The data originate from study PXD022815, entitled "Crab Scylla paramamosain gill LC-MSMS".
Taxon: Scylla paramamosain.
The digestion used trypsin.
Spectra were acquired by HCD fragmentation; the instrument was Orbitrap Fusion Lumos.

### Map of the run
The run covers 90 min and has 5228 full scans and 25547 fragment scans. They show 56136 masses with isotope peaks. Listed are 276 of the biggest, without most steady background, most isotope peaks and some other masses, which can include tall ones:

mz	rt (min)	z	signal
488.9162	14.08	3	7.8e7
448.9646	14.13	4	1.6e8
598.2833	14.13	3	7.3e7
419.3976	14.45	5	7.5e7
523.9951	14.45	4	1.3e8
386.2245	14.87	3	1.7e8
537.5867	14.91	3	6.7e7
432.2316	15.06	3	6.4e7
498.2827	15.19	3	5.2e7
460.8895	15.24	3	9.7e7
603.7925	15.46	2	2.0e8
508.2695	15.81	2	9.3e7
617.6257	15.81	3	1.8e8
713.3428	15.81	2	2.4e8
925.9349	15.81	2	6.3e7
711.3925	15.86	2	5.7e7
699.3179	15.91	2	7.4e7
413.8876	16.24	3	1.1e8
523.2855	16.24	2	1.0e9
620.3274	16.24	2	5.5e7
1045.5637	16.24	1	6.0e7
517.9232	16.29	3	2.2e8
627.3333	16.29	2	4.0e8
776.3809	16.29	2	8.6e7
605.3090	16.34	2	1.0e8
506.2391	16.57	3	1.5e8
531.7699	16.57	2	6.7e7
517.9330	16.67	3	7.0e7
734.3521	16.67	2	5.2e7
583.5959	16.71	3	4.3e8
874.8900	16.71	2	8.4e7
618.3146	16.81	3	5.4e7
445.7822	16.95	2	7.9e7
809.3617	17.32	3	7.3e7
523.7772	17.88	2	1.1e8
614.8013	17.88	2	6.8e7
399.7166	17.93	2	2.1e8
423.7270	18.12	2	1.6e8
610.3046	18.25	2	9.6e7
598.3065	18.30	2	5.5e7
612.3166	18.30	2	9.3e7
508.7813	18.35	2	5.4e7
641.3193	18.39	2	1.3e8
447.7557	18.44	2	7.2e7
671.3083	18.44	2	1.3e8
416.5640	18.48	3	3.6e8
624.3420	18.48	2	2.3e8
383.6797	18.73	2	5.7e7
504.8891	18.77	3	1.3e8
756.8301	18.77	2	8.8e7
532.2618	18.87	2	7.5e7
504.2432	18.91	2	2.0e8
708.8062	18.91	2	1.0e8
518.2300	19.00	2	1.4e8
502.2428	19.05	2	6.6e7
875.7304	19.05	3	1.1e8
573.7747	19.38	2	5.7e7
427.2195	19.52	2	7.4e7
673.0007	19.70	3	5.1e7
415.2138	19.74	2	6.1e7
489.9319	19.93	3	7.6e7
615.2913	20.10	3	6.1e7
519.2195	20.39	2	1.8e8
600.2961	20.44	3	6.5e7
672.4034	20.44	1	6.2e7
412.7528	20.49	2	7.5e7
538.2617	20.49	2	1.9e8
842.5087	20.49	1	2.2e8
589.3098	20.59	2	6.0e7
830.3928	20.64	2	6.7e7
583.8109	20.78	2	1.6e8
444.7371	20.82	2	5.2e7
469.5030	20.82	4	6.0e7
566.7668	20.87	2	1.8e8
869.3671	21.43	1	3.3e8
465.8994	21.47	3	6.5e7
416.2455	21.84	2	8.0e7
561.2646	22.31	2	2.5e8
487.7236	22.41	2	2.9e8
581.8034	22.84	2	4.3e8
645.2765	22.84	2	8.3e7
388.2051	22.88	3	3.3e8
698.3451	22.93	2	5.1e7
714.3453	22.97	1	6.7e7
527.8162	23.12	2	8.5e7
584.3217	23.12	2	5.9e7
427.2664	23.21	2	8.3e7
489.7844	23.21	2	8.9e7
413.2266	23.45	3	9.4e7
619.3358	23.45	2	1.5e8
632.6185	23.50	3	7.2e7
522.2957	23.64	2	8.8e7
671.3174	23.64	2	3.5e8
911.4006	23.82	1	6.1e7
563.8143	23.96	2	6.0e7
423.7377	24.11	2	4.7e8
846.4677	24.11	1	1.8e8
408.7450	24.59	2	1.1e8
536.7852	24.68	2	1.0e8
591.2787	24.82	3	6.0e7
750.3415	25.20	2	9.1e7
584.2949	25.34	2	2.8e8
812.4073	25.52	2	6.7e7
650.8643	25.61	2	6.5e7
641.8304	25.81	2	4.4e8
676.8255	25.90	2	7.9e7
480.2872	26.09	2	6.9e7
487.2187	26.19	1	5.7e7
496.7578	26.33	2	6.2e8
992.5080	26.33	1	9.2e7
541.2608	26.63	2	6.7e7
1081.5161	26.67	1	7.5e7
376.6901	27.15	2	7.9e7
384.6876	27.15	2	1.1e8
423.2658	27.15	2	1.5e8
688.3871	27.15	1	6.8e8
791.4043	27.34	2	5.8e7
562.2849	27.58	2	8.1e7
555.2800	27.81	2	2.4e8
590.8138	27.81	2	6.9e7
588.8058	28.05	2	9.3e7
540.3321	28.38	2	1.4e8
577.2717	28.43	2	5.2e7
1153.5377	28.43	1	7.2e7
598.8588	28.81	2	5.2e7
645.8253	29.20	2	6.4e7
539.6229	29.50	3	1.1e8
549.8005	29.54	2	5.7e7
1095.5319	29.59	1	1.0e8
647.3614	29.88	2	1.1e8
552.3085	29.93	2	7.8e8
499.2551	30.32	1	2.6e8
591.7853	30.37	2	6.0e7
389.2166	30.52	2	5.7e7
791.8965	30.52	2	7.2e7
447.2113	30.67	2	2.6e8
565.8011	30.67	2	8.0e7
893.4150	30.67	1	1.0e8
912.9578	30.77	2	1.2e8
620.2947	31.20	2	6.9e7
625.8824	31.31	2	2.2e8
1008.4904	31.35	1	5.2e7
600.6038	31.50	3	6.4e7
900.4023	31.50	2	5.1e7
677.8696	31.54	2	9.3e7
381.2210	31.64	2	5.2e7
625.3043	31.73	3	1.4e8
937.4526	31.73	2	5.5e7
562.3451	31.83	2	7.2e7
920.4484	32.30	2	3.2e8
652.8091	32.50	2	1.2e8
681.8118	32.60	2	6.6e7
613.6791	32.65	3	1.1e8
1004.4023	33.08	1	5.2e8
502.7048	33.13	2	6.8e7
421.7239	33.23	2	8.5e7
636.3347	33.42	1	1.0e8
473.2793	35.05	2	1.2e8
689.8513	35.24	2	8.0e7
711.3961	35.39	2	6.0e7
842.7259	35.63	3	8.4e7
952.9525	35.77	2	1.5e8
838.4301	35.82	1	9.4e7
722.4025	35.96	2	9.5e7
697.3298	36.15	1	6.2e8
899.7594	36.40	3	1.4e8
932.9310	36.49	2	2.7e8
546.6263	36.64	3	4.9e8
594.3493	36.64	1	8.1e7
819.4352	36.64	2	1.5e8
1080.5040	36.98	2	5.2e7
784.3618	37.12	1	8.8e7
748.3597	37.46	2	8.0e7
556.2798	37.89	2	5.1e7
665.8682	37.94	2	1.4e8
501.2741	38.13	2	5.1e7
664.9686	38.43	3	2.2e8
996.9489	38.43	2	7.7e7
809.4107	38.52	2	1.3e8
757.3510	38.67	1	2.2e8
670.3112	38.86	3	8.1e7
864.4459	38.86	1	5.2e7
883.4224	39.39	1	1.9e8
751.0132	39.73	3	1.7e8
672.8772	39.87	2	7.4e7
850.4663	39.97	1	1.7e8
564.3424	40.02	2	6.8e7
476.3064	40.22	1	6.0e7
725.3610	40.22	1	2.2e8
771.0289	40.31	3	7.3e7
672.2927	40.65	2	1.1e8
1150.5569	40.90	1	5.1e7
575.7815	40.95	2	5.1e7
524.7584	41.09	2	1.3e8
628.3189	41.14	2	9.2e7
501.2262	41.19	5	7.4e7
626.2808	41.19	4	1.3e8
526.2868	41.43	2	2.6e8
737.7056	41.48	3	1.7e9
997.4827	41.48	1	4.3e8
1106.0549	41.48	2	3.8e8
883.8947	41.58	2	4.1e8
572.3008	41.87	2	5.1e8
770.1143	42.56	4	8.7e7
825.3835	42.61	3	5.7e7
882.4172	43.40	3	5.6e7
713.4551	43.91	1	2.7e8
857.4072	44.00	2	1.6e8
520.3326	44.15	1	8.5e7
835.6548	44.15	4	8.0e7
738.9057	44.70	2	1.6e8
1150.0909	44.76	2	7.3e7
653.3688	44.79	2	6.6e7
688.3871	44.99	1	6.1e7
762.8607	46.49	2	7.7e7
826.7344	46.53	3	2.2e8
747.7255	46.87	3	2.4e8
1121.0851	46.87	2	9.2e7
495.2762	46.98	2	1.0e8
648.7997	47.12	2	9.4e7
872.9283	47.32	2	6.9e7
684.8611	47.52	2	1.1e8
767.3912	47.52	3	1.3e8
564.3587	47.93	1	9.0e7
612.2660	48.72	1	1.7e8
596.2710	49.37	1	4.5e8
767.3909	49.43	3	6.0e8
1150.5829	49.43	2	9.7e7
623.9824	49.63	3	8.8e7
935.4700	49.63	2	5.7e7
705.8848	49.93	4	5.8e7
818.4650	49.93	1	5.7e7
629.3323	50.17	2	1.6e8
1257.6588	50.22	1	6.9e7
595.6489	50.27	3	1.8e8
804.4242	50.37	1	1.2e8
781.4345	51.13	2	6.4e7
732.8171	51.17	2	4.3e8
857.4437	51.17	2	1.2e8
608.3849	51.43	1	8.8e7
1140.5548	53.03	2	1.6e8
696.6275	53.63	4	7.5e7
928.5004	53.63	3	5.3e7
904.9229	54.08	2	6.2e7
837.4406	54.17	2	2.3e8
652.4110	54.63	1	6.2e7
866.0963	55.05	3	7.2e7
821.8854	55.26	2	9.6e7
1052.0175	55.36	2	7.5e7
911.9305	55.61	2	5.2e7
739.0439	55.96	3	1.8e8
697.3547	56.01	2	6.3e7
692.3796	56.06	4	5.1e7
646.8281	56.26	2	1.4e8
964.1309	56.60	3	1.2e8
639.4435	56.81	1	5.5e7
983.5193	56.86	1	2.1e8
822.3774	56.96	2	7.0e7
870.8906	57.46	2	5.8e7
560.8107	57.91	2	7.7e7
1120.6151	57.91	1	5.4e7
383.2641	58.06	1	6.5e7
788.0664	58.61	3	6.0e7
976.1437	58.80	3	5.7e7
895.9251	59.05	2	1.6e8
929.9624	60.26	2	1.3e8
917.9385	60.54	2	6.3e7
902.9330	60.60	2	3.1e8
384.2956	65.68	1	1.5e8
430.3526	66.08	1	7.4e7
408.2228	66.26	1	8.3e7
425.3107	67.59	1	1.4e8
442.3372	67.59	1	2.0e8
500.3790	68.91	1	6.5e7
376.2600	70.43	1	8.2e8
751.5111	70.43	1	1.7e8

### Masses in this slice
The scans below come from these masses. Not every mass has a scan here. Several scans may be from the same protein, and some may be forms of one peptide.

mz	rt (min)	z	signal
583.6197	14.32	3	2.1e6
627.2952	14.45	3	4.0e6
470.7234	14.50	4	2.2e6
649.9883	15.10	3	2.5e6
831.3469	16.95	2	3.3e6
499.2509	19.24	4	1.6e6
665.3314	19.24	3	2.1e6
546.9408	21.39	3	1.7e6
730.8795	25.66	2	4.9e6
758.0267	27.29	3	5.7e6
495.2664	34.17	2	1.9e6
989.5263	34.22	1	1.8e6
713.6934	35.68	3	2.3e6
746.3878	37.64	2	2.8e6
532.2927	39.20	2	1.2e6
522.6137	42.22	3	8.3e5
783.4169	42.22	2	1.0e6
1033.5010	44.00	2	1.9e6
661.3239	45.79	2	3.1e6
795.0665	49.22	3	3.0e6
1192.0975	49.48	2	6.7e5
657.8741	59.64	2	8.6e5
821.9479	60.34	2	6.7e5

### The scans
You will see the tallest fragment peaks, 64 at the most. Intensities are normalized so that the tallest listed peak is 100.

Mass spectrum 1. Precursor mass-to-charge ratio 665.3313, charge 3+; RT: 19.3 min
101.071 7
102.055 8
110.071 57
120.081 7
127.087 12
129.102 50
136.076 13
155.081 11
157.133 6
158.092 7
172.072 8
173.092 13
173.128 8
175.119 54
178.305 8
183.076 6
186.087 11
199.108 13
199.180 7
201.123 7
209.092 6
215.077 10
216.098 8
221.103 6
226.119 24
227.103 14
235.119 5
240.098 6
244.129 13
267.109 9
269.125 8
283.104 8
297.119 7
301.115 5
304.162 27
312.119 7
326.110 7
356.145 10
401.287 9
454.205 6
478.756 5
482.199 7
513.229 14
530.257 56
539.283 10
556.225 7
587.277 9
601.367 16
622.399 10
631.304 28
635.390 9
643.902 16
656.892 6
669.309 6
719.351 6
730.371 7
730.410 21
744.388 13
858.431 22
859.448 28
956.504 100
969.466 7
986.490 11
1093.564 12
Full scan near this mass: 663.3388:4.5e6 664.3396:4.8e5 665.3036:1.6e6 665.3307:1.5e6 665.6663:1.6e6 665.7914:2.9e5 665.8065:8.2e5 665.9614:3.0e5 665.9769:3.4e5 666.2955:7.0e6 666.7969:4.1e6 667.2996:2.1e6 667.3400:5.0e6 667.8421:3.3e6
Leading candidate: EADKISQEHPEEAELIR
P(correct): 0.99
Other possibilities: n/a
From: Spectrin beta chain (O3P69_005118, A0AAW0UD94)
Marked peaks:
175.119  y(1)
401.287  y(3)
601.367  y(5)
730.410  y(6)
859.448  y(7)
956.504  y(8)
478.756  y(8) 2+
1093.564  y(9)
719.351  y(12) 2+
158.092  y(1)-NH3
183.076  b(2)-H2O
539.283  b(5)-H2O
102.055  a(1)
173.092  a(2)
356.145  internal PEE
482.199  internal SQEH
556.225  internal PEEAE
669.309  internal PEEAEL
101.071  immonium Q
110.071  immonium H

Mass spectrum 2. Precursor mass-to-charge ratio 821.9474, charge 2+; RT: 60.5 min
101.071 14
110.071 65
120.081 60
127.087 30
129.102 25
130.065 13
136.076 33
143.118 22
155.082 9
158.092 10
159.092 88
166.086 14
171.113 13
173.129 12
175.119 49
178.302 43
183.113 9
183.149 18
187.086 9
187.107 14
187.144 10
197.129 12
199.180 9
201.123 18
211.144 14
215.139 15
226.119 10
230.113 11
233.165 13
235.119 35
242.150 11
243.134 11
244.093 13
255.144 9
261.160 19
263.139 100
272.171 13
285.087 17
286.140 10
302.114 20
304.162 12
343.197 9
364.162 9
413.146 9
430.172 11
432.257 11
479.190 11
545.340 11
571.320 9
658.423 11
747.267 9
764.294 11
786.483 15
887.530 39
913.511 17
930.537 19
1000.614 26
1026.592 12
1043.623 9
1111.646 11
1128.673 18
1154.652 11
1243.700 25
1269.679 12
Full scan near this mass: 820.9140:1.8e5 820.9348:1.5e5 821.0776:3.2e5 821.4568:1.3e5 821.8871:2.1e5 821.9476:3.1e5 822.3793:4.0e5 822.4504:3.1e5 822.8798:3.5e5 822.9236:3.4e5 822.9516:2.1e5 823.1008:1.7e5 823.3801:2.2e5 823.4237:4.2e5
Leading candidate: unknown

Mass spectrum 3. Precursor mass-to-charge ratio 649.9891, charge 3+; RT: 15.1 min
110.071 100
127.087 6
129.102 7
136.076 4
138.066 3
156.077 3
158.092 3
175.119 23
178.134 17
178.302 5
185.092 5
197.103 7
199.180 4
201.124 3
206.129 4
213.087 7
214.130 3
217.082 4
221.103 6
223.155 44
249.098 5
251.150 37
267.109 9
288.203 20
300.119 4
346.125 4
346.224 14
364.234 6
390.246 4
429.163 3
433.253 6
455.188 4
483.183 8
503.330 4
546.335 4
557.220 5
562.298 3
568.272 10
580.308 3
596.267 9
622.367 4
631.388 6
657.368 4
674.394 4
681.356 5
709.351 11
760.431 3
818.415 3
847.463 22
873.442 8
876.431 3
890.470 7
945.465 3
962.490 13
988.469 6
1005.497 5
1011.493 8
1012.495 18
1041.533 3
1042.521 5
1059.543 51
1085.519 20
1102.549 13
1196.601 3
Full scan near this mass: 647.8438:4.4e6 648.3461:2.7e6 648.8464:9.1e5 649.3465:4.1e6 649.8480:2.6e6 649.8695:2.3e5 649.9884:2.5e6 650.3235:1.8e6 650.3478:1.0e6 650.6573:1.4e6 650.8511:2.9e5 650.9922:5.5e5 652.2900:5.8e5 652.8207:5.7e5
Leading candidate: none found

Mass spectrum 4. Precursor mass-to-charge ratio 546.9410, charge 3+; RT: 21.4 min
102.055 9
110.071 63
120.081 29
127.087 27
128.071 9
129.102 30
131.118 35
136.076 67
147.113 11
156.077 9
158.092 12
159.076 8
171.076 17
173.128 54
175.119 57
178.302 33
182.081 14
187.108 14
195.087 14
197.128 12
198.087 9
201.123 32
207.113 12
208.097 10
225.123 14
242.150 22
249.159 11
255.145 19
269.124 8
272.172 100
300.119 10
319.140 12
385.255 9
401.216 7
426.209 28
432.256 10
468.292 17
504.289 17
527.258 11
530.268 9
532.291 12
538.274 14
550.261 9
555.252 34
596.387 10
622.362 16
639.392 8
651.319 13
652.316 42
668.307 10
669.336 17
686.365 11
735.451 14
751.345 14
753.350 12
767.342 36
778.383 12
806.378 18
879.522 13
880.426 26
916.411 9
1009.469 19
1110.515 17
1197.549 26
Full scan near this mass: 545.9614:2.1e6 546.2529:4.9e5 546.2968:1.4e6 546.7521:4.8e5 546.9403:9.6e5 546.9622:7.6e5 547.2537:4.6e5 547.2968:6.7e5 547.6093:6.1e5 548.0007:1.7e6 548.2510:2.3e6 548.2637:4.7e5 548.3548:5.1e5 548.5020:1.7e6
Leading candidate: LQSLSTEIDNHEPR
P(correct): 0.99
Other possibilities: n/a
From: Spectrin beta chain (O3P69_005118, A0AAW0UD94)
Marked peaks:
175.119  y(1)
272.172  y(2)
401.216  y(3)
538.274  y(4)
652.316  y(5)
767.342  y(6)
880.426  y(7)
1009.469  y(8)
1110.515  y(9)
1197.549  y(10)
242.150  b(2)
158.092  y(1)-NH3
255.145  y(2)-NH3
225.123  b(2)-NH3
102.055  immonium E
110.071  immonium H

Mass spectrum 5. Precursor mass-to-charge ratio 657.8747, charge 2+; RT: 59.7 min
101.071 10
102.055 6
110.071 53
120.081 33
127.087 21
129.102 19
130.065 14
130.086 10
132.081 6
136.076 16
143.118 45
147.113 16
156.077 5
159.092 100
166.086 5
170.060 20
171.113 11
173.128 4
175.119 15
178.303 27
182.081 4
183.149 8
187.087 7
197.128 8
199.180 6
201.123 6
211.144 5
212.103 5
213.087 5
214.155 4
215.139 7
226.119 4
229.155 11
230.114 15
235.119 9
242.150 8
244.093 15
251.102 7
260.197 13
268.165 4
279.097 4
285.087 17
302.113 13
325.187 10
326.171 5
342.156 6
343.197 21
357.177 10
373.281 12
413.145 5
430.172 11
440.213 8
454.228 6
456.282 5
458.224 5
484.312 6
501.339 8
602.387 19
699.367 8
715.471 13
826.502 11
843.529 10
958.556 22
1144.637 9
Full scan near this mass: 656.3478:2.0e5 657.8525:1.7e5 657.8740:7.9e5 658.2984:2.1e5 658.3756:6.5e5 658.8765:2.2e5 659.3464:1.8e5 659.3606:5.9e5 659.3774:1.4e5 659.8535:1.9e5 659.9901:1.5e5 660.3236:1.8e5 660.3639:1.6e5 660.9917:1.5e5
Leading candidate: AVWDQLTQLLK
P(correct): 0.99
Other possibilities: n/a
From: Spectrin beta chain (O3P69_005118, A0AAW0UD94)
Marked peaks:
147.113  y(1)
260.197  y(2)
373.281  y(3)
501.339  y(4)
602.387  y(5)
715.471  y(6)
843.529  y(7)
958.556  y(8)
1144.637  y(9)
171.113  b(2)
129.102  y(1)-H2O
130.086  y(1)-NH3
484.312  y(4)-NH3
826.502  y(7)-NH3
143.118  a(2)
325.187  internal QLT-H2O
343.197  internal QLT
357.177  internal DQL
430.172  internal WDQ
456.282  internal LTQL
458.224  internal DQLT
101.071  immonium Q
159.092  immonium W

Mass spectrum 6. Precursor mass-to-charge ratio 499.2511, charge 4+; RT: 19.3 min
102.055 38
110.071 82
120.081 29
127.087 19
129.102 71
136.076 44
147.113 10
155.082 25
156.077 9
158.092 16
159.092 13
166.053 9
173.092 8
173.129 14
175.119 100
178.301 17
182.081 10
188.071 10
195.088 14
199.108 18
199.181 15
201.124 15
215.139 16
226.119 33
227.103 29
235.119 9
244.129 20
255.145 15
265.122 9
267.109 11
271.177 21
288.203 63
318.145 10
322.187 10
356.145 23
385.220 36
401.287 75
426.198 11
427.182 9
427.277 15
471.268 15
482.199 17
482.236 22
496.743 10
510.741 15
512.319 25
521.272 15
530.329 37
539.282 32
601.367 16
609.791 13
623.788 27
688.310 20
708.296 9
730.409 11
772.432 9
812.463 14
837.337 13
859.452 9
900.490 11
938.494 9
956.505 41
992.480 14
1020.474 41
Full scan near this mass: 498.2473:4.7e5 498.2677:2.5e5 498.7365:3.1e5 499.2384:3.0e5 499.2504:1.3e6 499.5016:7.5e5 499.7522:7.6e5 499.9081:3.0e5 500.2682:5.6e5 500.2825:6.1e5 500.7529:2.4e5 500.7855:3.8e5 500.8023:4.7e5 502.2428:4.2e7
The same neutral mass as scan 1, in a different charge state and at about the same time. Recurring here: scan 1's y(1), y(3), y(5), y(6), y(7) and y(8).
Leading candidate: EADKISQEHPEEAELIR
P(correct): 0.99
Other possibilities: n/a
From: Spectrin beta chain (O3P69_005118, A0AAW0UD94)
Marked peaks:
175.119  y(1)
288.203  y(2)
401.287  y(3)
530.329  y(4)
601.367  y(5)
730.409  y(6)
859.452  y(7)
956.505  y(8)
158.092  y(1)-NH3
271.177  y(2)-NH3
512.319  y(4)-H2O
938.494  y(8)-H2O
426.198  b(4)-H2O
427.182  b(4)-NH3
539.282  b(5)-H2O
1020.474  b(9)-H2O
510.741  b(9)-H2O 2+
623.788  b(11)-H2O 2+
688.310  b(12)-H2O 2+
102.055  a(1)
173.092  a(2)
173.129  internal IS-CO
199.108  internal PE-CO
201.124  internal IS
227.103  internal PE
235.119  internal HP
244.129  internal DK
267.109  internal EH
356.145  internal PEE
482.199  internal SQEH
110.071  immonium H

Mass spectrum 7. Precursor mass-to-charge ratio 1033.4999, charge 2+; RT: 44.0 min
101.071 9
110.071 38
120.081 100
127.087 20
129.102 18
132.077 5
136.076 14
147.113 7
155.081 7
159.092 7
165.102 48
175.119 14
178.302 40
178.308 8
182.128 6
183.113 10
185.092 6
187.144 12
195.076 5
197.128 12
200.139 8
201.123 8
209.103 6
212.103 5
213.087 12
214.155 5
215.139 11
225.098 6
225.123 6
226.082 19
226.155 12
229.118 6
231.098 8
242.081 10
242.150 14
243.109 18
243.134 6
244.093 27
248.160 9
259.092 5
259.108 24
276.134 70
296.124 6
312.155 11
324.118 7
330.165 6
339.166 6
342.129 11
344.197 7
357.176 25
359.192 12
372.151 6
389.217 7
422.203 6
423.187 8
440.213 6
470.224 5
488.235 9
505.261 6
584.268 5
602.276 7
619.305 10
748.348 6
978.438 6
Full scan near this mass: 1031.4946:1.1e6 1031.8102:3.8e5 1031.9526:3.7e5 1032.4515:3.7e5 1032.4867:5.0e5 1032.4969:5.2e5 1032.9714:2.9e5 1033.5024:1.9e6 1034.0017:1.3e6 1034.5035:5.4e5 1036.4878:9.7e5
Leading candidate: FQIQDITIEETENQETK
P(correct): 0.99
Other possibilities: n/a
From: Spectrin beta chain (O3P69_005118, A0AAW0UD94)
Marked peaks:
147.113  y(1)
248.160  y(2)
505.261  y(4)
619.305  y(5)
748.348  y(6)
978.438  y(8)
276.134  b(2)
389.217  b(3)
129.102  y(1)-H2O
359.192  y(3)-H2O
488.235  y(4)-NH3
602.276  y(5)-NH3
259.108  b(2)-NH3
312.155  internal DIT-H2O
330.165  internal DIT
357.176  internal IQD
372.151  internal ENQ
101.071  immonium Q
120.081  immonium F

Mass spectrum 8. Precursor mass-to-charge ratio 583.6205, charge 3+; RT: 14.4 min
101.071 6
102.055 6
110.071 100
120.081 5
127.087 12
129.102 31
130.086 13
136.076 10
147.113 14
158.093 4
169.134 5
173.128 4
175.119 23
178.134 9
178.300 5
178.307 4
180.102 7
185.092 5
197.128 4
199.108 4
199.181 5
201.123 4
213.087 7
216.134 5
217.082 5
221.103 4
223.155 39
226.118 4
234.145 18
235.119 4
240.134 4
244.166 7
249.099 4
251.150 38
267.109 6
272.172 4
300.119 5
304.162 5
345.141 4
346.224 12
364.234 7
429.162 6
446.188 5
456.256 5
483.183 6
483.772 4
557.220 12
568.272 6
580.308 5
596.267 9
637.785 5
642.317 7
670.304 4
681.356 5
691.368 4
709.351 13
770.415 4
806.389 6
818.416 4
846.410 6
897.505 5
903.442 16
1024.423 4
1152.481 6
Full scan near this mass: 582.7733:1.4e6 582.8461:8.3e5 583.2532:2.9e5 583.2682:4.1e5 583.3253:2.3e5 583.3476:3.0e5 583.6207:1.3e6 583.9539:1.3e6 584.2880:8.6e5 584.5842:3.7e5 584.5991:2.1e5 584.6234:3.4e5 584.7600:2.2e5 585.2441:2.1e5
Leading candidate: HLISEEHPDSEQISK
P(correct): 0.99
Other possibilities: n/a
From: Spectrin beta chain (O3P69_005118, A0AAW0UD94)
Marked peaks:
147.113  y(1)
234.145  y(2)
691.368  y(6)
806.389  y(7)
903.442  y(8)
251.150  b(2)
364.234  b(3)
580.308  b(5)
709.351  b(6)
846.410  b(7)
637.785  b(11) 2+
129.102  y(1)-H2O
130.086  y(1)-NH3
216.134  y(2)-H2O
346.224  b(3)-H2O
223.155  a(2)
681.356  a(6)
818.416  a(7)
173.128  internal IS-CO
185.092  internal PD-CO
201.123  internal IS
213.087  internal PD
217.082  internal SE
235.119  internal HP
249.099  internal EH-H2O
267.109  internal EH
300.119  internal PDS
345.141  internal SEQ
429.162  internal PDSE
483.183  internal SEEH
557.220  internal PDSEQ
670.304  internal PDSEQI
101.071  immonium Q
102.055  immonium E
110.071  immonium H

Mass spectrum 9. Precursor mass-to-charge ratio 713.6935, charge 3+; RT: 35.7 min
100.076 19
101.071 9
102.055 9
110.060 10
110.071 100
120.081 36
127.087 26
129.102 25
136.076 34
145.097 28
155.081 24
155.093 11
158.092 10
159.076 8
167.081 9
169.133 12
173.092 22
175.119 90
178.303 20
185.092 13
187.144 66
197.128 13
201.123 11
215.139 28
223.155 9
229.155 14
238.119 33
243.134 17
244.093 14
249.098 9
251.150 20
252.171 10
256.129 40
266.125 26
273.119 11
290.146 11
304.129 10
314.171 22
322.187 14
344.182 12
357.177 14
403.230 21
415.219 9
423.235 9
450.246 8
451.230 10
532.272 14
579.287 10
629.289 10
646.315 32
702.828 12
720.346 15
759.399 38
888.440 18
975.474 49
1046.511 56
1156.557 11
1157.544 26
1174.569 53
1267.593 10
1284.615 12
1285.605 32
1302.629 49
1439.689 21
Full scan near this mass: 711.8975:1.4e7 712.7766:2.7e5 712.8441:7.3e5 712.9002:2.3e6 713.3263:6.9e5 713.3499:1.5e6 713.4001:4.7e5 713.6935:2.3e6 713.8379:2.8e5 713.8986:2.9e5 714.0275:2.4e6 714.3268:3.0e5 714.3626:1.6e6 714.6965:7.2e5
Leading candidate: ATTIEALHQQASELNEIDR
P(correct): 0.99
Other possibilities: n/a
From: Spectrin beta chain (O3P69_005118, A0AAW0UD94)
Marked peaks:
175.119  y(1)
290.146  y(2)
403.230  y(3)
532.272  y(4)
646.315  y(5)
759.399  y(6)
888.440  y(7)
975.474  y(8)
1046.511  y(9)
1174.569  y(10)
1302.629  y(11)
1439.689  y(12)
720.346  y(12) 2+
173.092  b(2)
158.092  y(1)-NH3
273.119  y(2)-NH3
629.289  y(5)-NH3
1156.557  y(10)-H2O
1157.544  y(10)-NH3
1284.615  y(11)-H2O
1285.605  y(11)-NH3
155.081  b(2)-H2O
256.129  b(3)-H2O
145.097  a(2)
159.076  internal AS
187.144  internal TI-CO
197.128  internal TI-H2O
215.139  internal TI
223.155  internal LH-CO
243.134  internal IE
244.093  internal NE
251.150  internal LH
266.125  internal HQ
314.171  internal IEA
322.187  internal ALH
344.182  internal TIE
357.177  internal ELN
415.219  internal TIEA
450.246  internal ALHQ
451.230  internal EALH
101.071  immonium Q
102.055  immonium E
110.071  immonium H

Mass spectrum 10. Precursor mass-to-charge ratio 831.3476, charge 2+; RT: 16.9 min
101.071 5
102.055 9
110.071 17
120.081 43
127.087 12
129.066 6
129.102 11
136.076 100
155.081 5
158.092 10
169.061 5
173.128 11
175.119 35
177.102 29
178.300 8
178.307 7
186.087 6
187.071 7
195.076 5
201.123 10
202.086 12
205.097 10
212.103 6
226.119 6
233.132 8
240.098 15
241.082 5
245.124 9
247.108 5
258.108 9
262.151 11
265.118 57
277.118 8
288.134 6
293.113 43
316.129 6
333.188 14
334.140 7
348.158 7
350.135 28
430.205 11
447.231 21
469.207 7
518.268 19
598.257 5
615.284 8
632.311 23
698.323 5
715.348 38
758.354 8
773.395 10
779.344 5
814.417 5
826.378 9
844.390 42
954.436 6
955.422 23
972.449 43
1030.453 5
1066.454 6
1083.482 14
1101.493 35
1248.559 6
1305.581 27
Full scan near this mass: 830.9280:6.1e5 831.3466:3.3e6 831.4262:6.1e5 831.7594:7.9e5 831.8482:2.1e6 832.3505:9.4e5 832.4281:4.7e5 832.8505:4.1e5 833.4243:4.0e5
Leading candidate: YEGFEQEM[Oxidation]NANASR
P(correct): 0.99
Other possibilities: n/a
From: Spectrin beta chain (O3P69_005118, A0AAW0UD94)
Marked peaks:
175.119  y(1)
262.151  y(2)
333.188  y(3)
447.231  y(4)
518.268  y(5)
632.311  y(6)
779.344  y(7)
293.113  b(2)
350.135  b(3)
158.092  y(1)-NH3
245.124  y(2)-NH3
430.205  y(4)-NH3
615.284  y(6)-NH3
715.348  y(7)-CH4SO
844.390  y(8)-CH4SO
972.449  y(9)-CH4SO
1101.493  y(10)-CH4SO
1248.559  y(11)-CH4SO
1305.581  y(12)-CH4SO
265.118  a(2)
169.061  internal EG-H2O
177.102  internal GF-CO
186.087  internal NA
187.071  internal EG
205.097  internal GF
240.098  internal EQ-H2O
258.108  internal EQ
277.118  internal FE
316.129  internal EGF-H2O
334.140  internal EGF
101.071  immonium Q
102.055  immonium E
120.081  immonium F
136.076  immonium Y

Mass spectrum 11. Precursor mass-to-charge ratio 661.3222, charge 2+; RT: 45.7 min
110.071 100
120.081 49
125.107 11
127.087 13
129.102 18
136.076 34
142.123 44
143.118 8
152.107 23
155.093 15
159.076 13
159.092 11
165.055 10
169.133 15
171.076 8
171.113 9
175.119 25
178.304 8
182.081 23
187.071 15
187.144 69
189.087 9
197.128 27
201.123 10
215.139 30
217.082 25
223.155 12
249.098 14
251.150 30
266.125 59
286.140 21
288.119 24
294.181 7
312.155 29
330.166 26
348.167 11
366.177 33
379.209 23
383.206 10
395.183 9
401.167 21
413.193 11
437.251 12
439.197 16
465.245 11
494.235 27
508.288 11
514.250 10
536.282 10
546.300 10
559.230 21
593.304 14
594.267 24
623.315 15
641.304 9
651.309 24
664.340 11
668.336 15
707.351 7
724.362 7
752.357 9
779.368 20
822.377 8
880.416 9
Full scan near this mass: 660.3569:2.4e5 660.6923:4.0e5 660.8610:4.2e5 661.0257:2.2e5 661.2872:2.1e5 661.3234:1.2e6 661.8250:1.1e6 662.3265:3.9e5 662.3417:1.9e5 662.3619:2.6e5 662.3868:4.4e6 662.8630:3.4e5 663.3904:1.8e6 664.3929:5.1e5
Leading candidate: LTDAVDLHQFY
P(correct): 0.99
Other possibilities: n/a
From: Spectrin beta chain (O3P69_005118, A0AAW0UD94)
Marked peaks:
182.081  y(1)
594.267  y(4)
707.351  y(5)
822.377  y(6)
215.139  b(2)
330.166  b(3)
439.197  y(3)-H2O
197.128  b(2)-H2O
312.155  b(3)-H2O
187.144  a(2)
286.140  internal DAV
288.119  internal TDA
366.177  internal DLH
379.209  internal LHQ
401.167  internal DAVD
413.193  internal HQF
465.245  internal VDLH
494.235  internal DLHQ
110.071  immonium H
120.081  immonium F
136.076  immonium Y

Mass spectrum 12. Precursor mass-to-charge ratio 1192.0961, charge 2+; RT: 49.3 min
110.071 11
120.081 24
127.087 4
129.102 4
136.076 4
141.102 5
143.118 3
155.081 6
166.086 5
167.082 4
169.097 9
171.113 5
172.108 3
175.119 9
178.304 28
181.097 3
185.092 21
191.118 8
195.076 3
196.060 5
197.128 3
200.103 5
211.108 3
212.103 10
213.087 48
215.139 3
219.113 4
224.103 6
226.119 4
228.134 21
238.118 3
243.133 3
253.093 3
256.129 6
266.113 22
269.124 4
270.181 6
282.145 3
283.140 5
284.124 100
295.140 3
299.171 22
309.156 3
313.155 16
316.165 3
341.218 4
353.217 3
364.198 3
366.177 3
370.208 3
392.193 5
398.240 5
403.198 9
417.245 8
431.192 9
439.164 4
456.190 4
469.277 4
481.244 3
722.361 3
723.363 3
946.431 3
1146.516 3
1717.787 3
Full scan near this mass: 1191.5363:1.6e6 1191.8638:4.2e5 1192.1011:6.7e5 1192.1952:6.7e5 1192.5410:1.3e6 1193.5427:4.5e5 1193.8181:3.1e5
Leading candidate: VQAVVAVAQELEAENYHDIER
P(correct): 0.90
Other possibilities: n/a
From: Spectrin beta chain (O3P69_005118, A0AAW0UD94)
Marked peaks:
175.119  y(1)
417.245  y(3)
946.431  y(7)
1146.516  y(9)
228.134  b(2)
299.171  b(3)
398.240  b(4)
211.108  b(2)-NH3
282.145  b(3)-NH3
110.071  immonium H
136.076  immonium Y

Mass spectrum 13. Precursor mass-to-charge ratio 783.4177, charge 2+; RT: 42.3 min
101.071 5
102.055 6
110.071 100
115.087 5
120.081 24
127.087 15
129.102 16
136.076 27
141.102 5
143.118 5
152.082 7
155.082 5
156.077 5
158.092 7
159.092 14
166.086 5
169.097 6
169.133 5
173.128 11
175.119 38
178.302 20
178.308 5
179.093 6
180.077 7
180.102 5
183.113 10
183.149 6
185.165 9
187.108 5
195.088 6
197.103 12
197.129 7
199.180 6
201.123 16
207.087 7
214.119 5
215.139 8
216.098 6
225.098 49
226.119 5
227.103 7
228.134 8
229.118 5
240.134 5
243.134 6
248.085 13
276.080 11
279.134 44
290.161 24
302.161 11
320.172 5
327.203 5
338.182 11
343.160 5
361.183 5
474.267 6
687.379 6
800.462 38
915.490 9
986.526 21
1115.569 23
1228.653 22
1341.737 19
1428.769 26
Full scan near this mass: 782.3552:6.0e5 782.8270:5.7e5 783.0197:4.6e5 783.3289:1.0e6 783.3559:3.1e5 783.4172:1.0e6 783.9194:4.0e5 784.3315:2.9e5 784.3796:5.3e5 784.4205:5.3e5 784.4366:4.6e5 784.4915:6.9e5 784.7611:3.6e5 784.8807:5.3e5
Leading candidate: HSLLEADINVLGER
P(correct): 0.99
Other possibilities: n/a
From: Spectrin beta chain (O3P69_005118, A0AAW0UD94)
Marked peaks:
175.119  y(1)
361.183  y(3)
474.267  y(4)
687.379  y(6)
800.462  y(7)
915.490  y(8)
986.526  y(9)
1115.569  y(10)
1228.653  y(11)
1341.737  y(12)
1428.769  y(13)
225.098  b(2)
338.182  b(3)
158.092  y(1)-NH3
207.087  b(2)-H2O
320.172  b(3)-H2O
197.103  a(2)
173.128  internal SL-CO
183.113  internal SL-H2O
201.123  internal SL
214.119  internal NV
215.139  internal LE-CO
228.134  internal IN
229.118  internal DI
243.134  internal LE
327.203  internal INV
343.160  internal DIN
102.055  immonium E
110.071  immonium H

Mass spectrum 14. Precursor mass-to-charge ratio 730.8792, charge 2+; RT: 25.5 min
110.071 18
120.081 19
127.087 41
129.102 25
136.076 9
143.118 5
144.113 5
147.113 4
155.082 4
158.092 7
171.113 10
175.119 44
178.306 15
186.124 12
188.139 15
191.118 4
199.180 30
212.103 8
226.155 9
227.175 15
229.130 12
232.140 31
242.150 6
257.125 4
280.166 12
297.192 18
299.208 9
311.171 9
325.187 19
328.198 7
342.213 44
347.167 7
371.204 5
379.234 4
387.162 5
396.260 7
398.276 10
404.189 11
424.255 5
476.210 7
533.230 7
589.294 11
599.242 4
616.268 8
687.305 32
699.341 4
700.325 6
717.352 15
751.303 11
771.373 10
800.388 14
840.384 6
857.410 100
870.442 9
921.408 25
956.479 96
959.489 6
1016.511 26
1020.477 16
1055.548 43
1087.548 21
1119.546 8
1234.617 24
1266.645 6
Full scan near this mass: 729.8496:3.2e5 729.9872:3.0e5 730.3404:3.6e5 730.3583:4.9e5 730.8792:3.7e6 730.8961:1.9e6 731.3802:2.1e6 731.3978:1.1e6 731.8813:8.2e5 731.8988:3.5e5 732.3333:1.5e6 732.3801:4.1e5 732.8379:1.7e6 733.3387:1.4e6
Leading candidate: IGK[Carbamyl]VVGIAM[Oxidation]ENDR
P(correct): 0.90
Other possibilities: n/a
From: Spectrin beta chain (O3P69_005118, A0AAW0UD94)
Marked peaks:
175.119  y(1)
404.189  y(3)
533.230  y(4)
751.303  y(6)
921.408  y(8)
1020.477  y(9)
1119.546  y(10)
171.113  b(2)
342.213  b(3)
158.092  y(1)-NH3
387.162  y(3)-NH3
616.268  y(5)-CH4SO
687.305  y(6)-CH4SO
800.388  y(7)-CH4SO
857.410  y(8)-CH4SO
956.479  y(9)-CH4SO
1055.548  y(10)-CH4SO
325.187  b(3)-NH3
424.255  b(4)-NH3
143.118  a(2)
242.150  internal GIA
328.198  internal GK[Carbamyl]V

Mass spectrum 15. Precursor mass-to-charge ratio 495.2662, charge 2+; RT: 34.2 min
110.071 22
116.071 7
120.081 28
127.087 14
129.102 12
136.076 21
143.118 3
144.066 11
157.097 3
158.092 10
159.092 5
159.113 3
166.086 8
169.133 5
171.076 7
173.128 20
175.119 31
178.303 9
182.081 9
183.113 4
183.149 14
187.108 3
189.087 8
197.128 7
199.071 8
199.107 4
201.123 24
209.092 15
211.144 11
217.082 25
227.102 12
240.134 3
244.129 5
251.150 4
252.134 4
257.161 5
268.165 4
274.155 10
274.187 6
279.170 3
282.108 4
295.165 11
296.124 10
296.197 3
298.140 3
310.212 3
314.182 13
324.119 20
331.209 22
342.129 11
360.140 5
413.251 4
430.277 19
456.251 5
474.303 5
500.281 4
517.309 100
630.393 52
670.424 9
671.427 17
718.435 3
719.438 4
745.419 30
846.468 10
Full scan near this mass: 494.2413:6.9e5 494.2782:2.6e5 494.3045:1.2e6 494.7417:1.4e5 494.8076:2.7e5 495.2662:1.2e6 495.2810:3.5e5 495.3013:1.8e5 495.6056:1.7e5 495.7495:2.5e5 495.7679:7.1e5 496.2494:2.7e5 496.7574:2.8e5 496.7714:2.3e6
Leading candidate: [Acetyl]-TTDISVGVR
P(correct): 0.99
Other possibilities: n/a
From: Spectrin beta chain (O3P69_005118, A0AAW0UD94)
Marked peaks:
175.119  y(1)
274.187  y(2)
331.209  y(3)
430.277  y(4)
517.309  y(5)
630.393  y(6)
745.419  y(7)
846.468  y(8)
144.066  b(1)
360.140  b(3)
158.092  y(1)-NH3
257.161  y(2)-NH3
314.182  y(3)-NH3
413.251  y(4)-NH3
500.281  y(5)-NH3
227.102  b(2)-H2O
342.129  b(3)-H2O
116.071  a(1)
129.102  internal VG-CO
157.097  internal VG
159.113  internal SV-CO
173.128  internal IS-CO
183.113  internal IS-H2O
187.108  internal SV
189.087  internal TD-CO
199.071  internal TD-H2O
201.123  internal IS
217.082  internal TD
244.129  internal SVG

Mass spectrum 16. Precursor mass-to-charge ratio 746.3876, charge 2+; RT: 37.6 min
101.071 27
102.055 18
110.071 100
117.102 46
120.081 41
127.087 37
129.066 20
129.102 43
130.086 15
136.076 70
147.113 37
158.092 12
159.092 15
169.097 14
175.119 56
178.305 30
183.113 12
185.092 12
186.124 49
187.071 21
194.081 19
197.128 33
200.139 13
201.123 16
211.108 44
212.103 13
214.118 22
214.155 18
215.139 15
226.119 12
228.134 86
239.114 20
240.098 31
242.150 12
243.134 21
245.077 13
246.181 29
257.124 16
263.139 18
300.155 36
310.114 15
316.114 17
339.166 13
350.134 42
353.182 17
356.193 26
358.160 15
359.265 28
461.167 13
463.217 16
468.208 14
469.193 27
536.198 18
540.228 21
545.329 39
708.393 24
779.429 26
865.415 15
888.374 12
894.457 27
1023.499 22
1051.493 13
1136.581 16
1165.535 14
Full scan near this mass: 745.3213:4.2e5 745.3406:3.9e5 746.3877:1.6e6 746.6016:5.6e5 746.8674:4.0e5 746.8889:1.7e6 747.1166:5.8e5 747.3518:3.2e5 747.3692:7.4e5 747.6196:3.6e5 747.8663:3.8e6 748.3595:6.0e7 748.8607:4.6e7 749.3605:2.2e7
Leading candidate: VQQLEDAYGELVK
P(correct): 0.99
Other possibilities: n/a
From: Spectrin beta chain (O3P69_005118, A0AAW0UD94)
Marked peaks:
147.113  y(1)
246.181  y(2)
359.265  y(3)
545.329  y(5)
708.393  y(6)
779.429  y(7)
894.457  y(8)
1023.499  y(9)
1136.581  y(10)
228.134  b(2)
356.193  b(3)
129.102  y(1)-H2O
130.086  y(1)-NH3
211.108  b(2)-NH3
339.166  b(3)-NH3
200.139  a(2)
300.155  internal GEL
316.114  internal EDA
350.134  internal DAY
358.160  internal LED
463.217  internal YGEL
101.071  immonium Q
102.055  immonium E
136.076  immonium Y

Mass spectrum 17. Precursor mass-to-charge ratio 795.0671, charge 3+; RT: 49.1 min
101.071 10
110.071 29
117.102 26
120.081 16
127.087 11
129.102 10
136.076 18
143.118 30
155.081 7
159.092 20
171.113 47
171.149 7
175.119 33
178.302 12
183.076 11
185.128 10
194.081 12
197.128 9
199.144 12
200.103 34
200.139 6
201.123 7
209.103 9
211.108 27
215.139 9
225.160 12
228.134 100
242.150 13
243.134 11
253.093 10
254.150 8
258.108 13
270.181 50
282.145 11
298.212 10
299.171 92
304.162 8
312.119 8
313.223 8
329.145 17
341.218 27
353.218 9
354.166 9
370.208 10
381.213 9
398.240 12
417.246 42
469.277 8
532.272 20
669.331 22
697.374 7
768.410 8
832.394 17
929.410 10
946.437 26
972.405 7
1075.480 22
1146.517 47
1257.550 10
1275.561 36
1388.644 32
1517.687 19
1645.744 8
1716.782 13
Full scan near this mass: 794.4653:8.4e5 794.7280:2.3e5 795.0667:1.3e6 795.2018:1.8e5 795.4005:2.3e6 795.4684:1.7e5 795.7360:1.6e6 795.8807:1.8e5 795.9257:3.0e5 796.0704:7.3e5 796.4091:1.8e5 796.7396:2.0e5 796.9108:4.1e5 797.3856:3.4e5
Same neutral mass as scan 12, in a different charge state and at about the same time. Shared peaks include that scan's b(2), b(3), b(4), y(1), y(3), y(7) and y(9).
Leading candidate: VQAVVAVAQELEAENYHDIER
P(correct): 0.99
Other possibilities: n/a
From: Spectrin beta chain (O3P69_005118, A0AAW0UD94)
Marked peaks:
175.119  y(1)
304.162  y(2)
417.246  y(3)
532.272  y(4)
669.331  y(5)
832.394  y(6)
946.437  y(7)
1075.480  y(8)
1146.517  y(9)
1275.561  y(10)
1388.644  y(11)
1517.687  y(12)
1645.744  y(13)
1716.782  y(14)
228.134  b(2)
299.171  b(3)
398.240  b(4)
929.410  y(7)-NH3
1257.550  y(10)-H2O
211.108  b(2)-NH3
282.145  b(3)-NH3
381.213  b(4)-NH3
200.139  a(2)
143.118  internal AV-CO
171.113  internal AV
171.149  internal VV-CO
199.144  internal VV
200.103  internal QA
215.139  internal EL-CO
242.150  internal AVA
243.134  internal EL
253.093  internal HD
258.108  internal QE
270.181  internal AVV
329.145  internal AQE
341.218  internal AVVA
370.208  internal AVAQ
101.071  immonium Q
110.071  immonium H
136.076  immonium Y

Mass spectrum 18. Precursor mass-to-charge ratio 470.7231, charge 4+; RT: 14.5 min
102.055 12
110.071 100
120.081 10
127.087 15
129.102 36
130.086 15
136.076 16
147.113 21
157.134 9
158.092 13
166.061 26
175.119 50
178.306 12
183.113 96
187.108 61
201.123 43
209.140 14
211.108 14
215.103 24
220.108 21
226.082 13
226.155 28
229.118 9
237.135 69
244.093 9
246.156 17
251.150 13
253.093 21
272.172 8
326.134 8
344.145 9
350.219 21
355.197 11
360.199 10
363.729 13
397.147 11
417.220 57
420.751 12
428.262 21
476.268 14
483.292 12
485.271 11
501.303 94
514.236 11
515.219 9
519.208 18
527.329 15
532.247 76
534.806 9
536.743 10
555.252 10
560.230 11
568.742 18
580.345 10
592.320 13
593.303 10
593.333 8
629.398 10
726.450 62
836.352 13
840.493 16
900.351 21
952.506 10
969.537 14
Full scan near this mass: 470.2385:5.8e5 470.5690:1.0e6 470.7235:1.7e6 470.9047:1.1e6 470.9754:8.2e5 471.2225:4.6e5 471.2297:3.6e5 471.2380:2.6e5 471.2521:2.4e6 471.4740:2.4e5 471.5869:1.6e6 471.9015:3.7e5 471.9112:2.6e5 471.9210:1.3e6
Leading candidate: VHLENM[Oxidation]GSHDIVDGNAR
P(correct): 0.99
Other possibilities: n/a
From: Spectrin beta chain (O3P69_005118, A0AAW0UD94)
Marked peaks:
175.119  y(1)
246.156  y(2)
360.199  y(3)
417.220  y(4)
532.247  y(5)
237.135  b(2)
350.219  b(3)
593.303  b(5)
568.742  b(10) 2+
158.092  y(1)-NH3
514.236  y(5)-H2O
515.219  y(5)-NH3
560.230  b(10)-NH3 2+
209.140  a(2)
397.147  internal GSHD
102.055  immonium E
110.071  immonium H
Further peaks fit a co-eluting peptide: EVDVENPKPGTVK [z=3] - y(1) 147.113, b(2) 229.118, b(3) 344.145, y(5) 501.303, y(6) 629.398, y(7) 726.450, y(8) 840.493, y(9) 969.537

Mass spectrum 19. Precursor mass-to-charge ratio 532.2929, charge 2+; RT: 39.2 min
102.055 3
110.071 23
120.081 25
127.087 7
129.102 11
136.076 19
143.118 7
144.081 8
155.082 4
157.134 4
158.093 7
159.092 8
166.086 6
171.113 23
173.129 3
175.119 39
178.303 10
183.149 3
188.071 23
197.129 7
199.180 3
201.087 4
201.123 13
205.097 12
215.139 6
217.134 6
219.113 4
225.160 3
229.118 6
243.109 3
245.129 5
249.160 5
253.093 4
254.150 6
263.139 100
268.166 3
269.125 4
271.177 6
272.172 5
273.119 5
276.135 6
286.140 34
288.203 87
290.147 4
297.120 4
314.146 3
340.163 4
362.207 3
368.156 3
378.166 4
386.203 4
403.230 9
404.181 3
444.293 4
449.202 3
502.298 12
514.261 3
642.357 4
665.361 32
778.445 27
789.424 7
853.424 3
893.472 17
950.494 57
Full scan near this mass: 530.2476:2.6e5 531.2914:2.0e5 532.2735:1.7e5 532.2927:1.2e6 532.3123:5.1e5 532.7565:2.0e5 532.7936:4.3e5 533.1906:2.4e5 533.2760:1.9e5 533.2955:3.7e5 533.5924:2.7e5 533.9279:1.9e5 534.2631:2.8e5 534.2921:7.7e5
Leading candidate: IGDLYVDLR
P(correct): 0.99
Other possibilities: n/a
From: Spectrin beta chain (O3P69_005118, A0AAW0UD94)
Marked peaks:
175.119  y(1)
288.203  y(2)
403.230  y(3)
502.298  y(4)
665.361  y(5)
778.445  y(6)
893.472  y(7)
950.494  y(8)
171.113  b(2)
286.140  b(3)
158.093  y(1)-NH3
271.177  y(2)-NH3
386.203  y(3)-NH3
143.118  a(2)
201.123  internal DL-CO
229.118  internal DL
263.139  internal YV
378.166  internal YVD
449.202  internal GDLY
136.076  immonium Y

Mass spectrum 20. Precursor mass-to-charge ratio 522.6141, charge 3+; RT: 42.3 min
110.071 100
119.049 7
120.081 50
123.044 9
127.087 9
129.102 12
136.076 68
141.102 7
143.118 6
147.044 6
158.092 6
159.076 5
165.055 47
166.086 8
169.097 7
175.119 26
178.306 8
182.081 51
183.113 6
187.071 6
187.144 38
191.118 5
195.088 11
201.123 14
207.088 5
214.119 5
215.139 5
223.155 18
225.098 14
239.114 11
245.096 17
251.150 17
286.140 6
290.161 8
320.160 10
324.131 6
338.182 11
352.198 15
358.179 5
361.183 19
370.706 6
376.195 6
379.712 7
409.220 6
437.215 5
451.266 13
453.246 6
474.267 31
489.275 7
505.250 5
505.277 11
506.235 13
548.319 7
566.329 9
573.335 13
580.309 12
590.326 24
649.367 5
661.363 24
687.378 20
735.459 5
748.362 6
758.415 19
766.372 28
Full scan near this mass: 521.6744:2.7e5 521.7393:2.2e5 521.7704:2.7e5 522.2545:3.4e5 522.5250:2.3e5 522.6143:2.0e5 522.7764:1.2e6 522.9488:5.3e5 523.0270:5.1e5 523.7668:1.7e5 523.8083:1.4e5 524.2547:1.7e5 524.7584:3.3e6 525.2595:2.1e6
Same neutral mass as scan 13, in a different charge state and at about the same time. Recurring here: that scan's b(2), b(3), y(1), y(3), y(4) and y(6).
Leading candidate: HSLLEADINVLGER
P(correct): 0.99
Other possibilities: n/a
From: Spectrin beta chain (O3P69_005118, A0AAW0UD94)
Marked peaks:
175.119  y(1)
361.183  y(3)
474.267  y(4)
573.335  y(5)
687.378  y(6)
225.098  b(2)
338.182  b(3)
451.266  b(4)
580.309  b(5)
766.372  b(7)
158.092  y(1)-NH3
207.088  b(2)-H2O
748.362  b(7)-H2O
110.071  immonium H

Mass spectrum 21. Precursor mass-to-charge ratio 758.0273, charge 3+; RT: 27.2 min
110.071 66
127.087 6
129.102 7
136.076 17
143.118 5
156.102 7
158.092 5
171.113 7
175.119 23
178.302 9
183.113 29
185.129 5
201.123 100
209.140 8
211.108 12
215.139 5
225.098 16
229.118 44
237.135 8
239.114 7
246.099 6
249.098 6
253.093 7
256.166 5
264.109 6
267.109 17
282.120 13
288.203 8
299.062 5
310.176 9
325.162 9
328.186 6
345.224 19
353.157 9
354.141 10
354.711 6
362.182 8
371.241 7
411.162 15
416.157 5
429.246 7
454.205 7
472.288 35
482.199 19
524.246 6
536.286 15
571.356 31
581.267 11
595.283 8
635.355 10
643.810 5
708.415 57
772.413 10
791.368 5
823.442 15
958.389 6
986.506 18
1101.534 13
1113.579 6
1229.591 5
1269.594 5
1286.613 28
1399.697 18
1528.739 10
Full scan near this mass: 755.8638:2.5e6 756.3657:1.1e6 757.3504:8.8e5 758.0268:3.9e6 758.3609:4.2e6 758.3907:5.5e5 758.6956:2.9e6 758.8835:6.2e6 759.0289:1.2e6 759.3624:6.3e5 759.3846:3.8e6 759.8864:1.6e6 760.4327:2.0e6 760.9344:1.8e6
Leading candidate: EVVAGSHELGQDYDHVTM[Oxidation]LR
P(correct): 0.90
Other possibilities: n/a
From: Spectrin beta chain (O3P69_005118, A0AAW0UD94)
Marked peaks:
175.119  y(1)
288.203  y(2)
536.286  y(4)
635.355  y(5)
772.413  y(6)
229.118  b(2)
328.186  b(3)
158.092  y(1)-NH3
371.241  y(3)-CH4SO
472.288  y(4)-CH4SO
571.356  y(5)-CH4SO
708.415  y(6)-CH4SO
823.442  y(7)-CH4SO
986.506  y(8)-CH4SO
1101.534  y(9)-CH4SO
1229.591  y(10)-CH4SO
1286.613  y(11)-CH4SO
1399.697  y(12)-CH4SO
1528.739  y(13)-CH4SO
211.108  b(2)-H2O
310.176  b(3)-H2O
791.368  b(8)-H2O
201.123  a(2)
264.109  internal GSH-H2O
282.120  internal GSH
353.157  internal AGSH
354.141  internal SHE
411.162  internal GSHE
416.157  internal YDH
110.071  immonium H
136.076  immonium Y

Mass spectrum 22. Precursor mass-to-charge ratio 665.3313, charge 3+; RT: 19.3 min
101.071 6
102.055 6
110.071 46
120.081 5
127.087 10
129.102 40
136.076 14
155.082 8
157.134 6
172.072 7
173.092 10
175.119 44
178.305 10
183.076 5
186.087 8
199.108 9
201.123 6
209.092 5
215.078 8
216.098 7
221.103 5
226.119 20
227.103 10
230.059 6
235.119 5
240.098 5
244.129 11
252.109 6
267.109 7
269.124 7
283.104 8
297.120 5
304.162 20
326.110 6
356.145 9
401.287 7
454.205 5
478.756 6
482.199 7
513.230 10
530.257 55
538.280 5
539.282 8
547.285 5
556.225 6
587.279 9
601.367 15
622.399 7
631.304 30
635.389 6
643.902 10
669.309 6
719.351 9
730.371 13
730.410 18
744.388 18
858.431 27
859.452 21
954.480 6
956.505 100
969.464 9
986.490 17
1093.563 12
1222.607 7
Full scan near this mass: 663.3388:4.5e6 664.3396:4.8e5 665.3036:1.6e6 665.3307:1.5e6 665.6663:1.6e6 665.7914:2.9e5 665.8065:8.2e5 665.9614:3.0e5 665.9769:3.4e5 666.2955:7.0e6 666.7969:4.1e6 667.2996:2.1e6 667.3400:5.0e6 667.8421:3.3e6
The same precursor as scan 1 and at about the same time. Shared peaks include scan 1's y(3), y(5), y(6), y(7), y(8), y(8) 2+, y(9) and y(12) 2+.
Leading candidate: EADKISQEHPEEAELIR
P(correct): 0.99
Other possibilities: n/a
From: Spectrin beta chain (O3P69_005118, A0AAW0UD94)
Marked peaks:
175.119  y(1)
401.287  y(3)
601.367  y(5)
730.410  y(6)
859.452  y(7)
956.505  y(8)
478.756  y(8) 2+
1093.563  y(9)
547.285  y(9) 2+
1222.607  y(10)
719.351  y(12) 2+
538.280  y(9)-H2O 2+
183.076  b(2)-H2O
539.282  b(5)-H2O
102.055  a(1)
173.092  a(2)
356.145  internal PEE
482.199  internal SQEH
556.225  internal PEEAE
669.309  internal PEEAEL
101.071  immonium Q
110.071  immonium H

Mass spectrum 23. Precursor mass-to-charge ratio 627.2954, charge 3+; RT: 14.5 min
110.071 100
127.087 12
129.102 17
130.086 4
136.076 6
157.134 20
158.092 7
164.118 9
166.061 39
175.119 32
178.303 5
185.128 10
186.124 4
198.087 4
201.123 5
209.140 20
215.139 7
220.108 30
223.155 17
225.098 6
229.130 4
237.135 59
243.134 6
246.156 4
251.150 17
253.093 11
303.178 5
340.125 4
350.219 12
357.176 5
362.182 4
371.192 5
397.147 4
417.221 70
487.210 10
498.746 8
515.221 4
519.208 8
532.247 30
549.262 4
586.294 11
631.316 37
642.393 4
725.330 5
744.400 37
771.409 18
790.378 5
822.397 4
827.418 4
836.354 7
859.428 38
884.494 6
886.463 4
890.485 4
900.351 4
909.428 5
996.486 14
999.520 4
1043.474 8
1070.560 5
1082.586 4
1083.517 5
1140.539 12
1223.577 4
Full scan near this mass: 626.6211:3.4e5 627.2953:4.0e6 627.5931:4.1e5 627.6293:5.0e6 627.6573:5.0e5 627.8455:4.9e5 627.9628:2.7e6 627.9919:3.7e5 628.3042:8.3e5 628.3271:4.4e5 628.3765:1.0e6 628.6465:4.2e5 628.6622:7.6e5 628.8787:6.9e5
Same neutral mass as scan 18, at another charge and at about the same time. Shared peaks include scan 18's b(2), b(3), y(1), y(2), y(4) and y(5).
Leading candidate: VHLENM[Oxidation]GSHDIVDGNAR
P(correct): 0.99
Other possibilities: n/a
From: Spectrin beta chain (O3P69_005118, A0AAW0UD94)
Marked peaks:
175.119  y(1)
246.156  y(2)
417.221  y(4)
532.247  y(5)
631.316  y(6)
744.400  y(7)
859.428  y(8)
996.486  y(9)
498.746  y(9) 2+
1083.517  y(10)
1140.539  y(11)
237.135  b(2)
350.219  b(3)
158.092  y(1)-NH3
229.130  y(2)-NH3
515.221  y(5)-NH3
1223.577  y(12)-CH4SO
209.140  a(2)
215.139  internal LE-CO
223.155  internal HL-CO
225.098  internal SH
243.134  internal LE
251.150  internal HL
253.093  internal HD
340.125  internal SHD
357.176  internal LEN
397.147  internal GSHD
110.071  immonium H

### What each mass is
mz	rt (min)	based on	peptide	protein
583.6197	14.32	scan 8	HLISEEHPDSEQISK	Spectrin beta chain (A0AAW0UD94)
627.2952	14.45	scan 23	VHLENM[Oxidation]GSHDIVDGNAR	Spectrin beta chain (A0AAW0UD94)
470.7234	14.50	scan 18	VHLENM[Oxidation]GSHDIVDGNAR	Spectrin beta chain (A0AAW0UD94)
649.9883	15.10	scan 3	unknown	-
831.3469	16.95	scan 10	YEGFEQEM[Oxidation]NANASR	Spectrin beta chain (A0AAW0UD94)
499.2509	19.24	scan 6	EADKISQEHPEEAELIR	Spectrin beta chain (A0AAW0UD94)
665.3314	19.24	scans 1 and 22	EADKISQEHPEEAELIR	Spectrin beta chain (A0AAW0UD94)
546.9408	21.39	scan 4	LQSLSTEIDNHEPR	Spectrin beta chain (A0AAW0UD94)
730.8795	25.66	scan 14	IGK[Carbamyl]VVGIAM[Oxidation]ENDR	Spectrin beta chain (A0AAW0UD94)
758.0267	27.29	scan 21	EVVAGSHELGQDYDHVTM[Oxidation]LR	Spectrin beta chain (A0AAW0UD94)
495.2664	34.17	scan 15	[Acetyl]-TTDISVGVR	Spectrin beta chain (A0AAW0UD94)
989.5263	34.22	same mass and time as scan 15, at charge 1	[Acetyl]-TTDISVGVR	Spectrin beta chain (A0AAW0UD94)
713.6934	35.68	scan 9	ATTIEALHQQASELNEIDR	Spectrin beta chain (A0AAW0UD94)
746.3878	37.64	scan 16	VQQLEDAYGELVK	Spectrin beta chain (A0AAW0UD94)
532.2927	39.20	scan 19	IGDLYVDLR	Spectrin beta chain (A0AAW0UD94)
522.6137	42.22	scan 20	HSLLEADINVLGER	Spectrin beta chain (A0AAW0UD94)
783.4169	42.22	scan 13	HSLLEADINVLGER	Spectrin beta chain (A0AAW0UD94)
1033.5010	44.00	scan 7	FQIQDITIEETENQETK	Spectrin beta chain (A0AAW0UD94)
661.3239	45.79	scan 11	LTDAVDLHQFY	Spectrin beta chain (A0AAW0UD94)
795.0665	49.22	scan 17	VQAVVAVAQELEAENYHDIER	Spectrin beta chain (A0AAW0UD94)
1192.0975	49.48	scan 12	VQAVVAVAQELEAENYHDIER	Spectrin beta chain (A0AAW0UD94)
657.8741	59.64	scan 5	AVWDQLTQLLK	Spectrin beta chain (A0AAW0UD94)
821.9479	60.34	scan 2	unknown	-

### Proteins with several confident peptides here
- Scans 1, 4, 5, 6, 7, 8, 9, 10, 11, 12, 13, 14, 15, 16, 17, 18, 19, 20, 21, 22 and 23: 16 peptides of Spectrin beta chain (O3P69_005118, A0AAW0UD94). These scans cover residues 2-10, 70-78, 123-139, 152-168, 285-297, 473-493, 565-578, 610-622, 737-747, 794-812, 888-901, 1015-1031, 1039-1049, 1529-1542, 1658-1672 and 1719-1738 of its 2417 residues.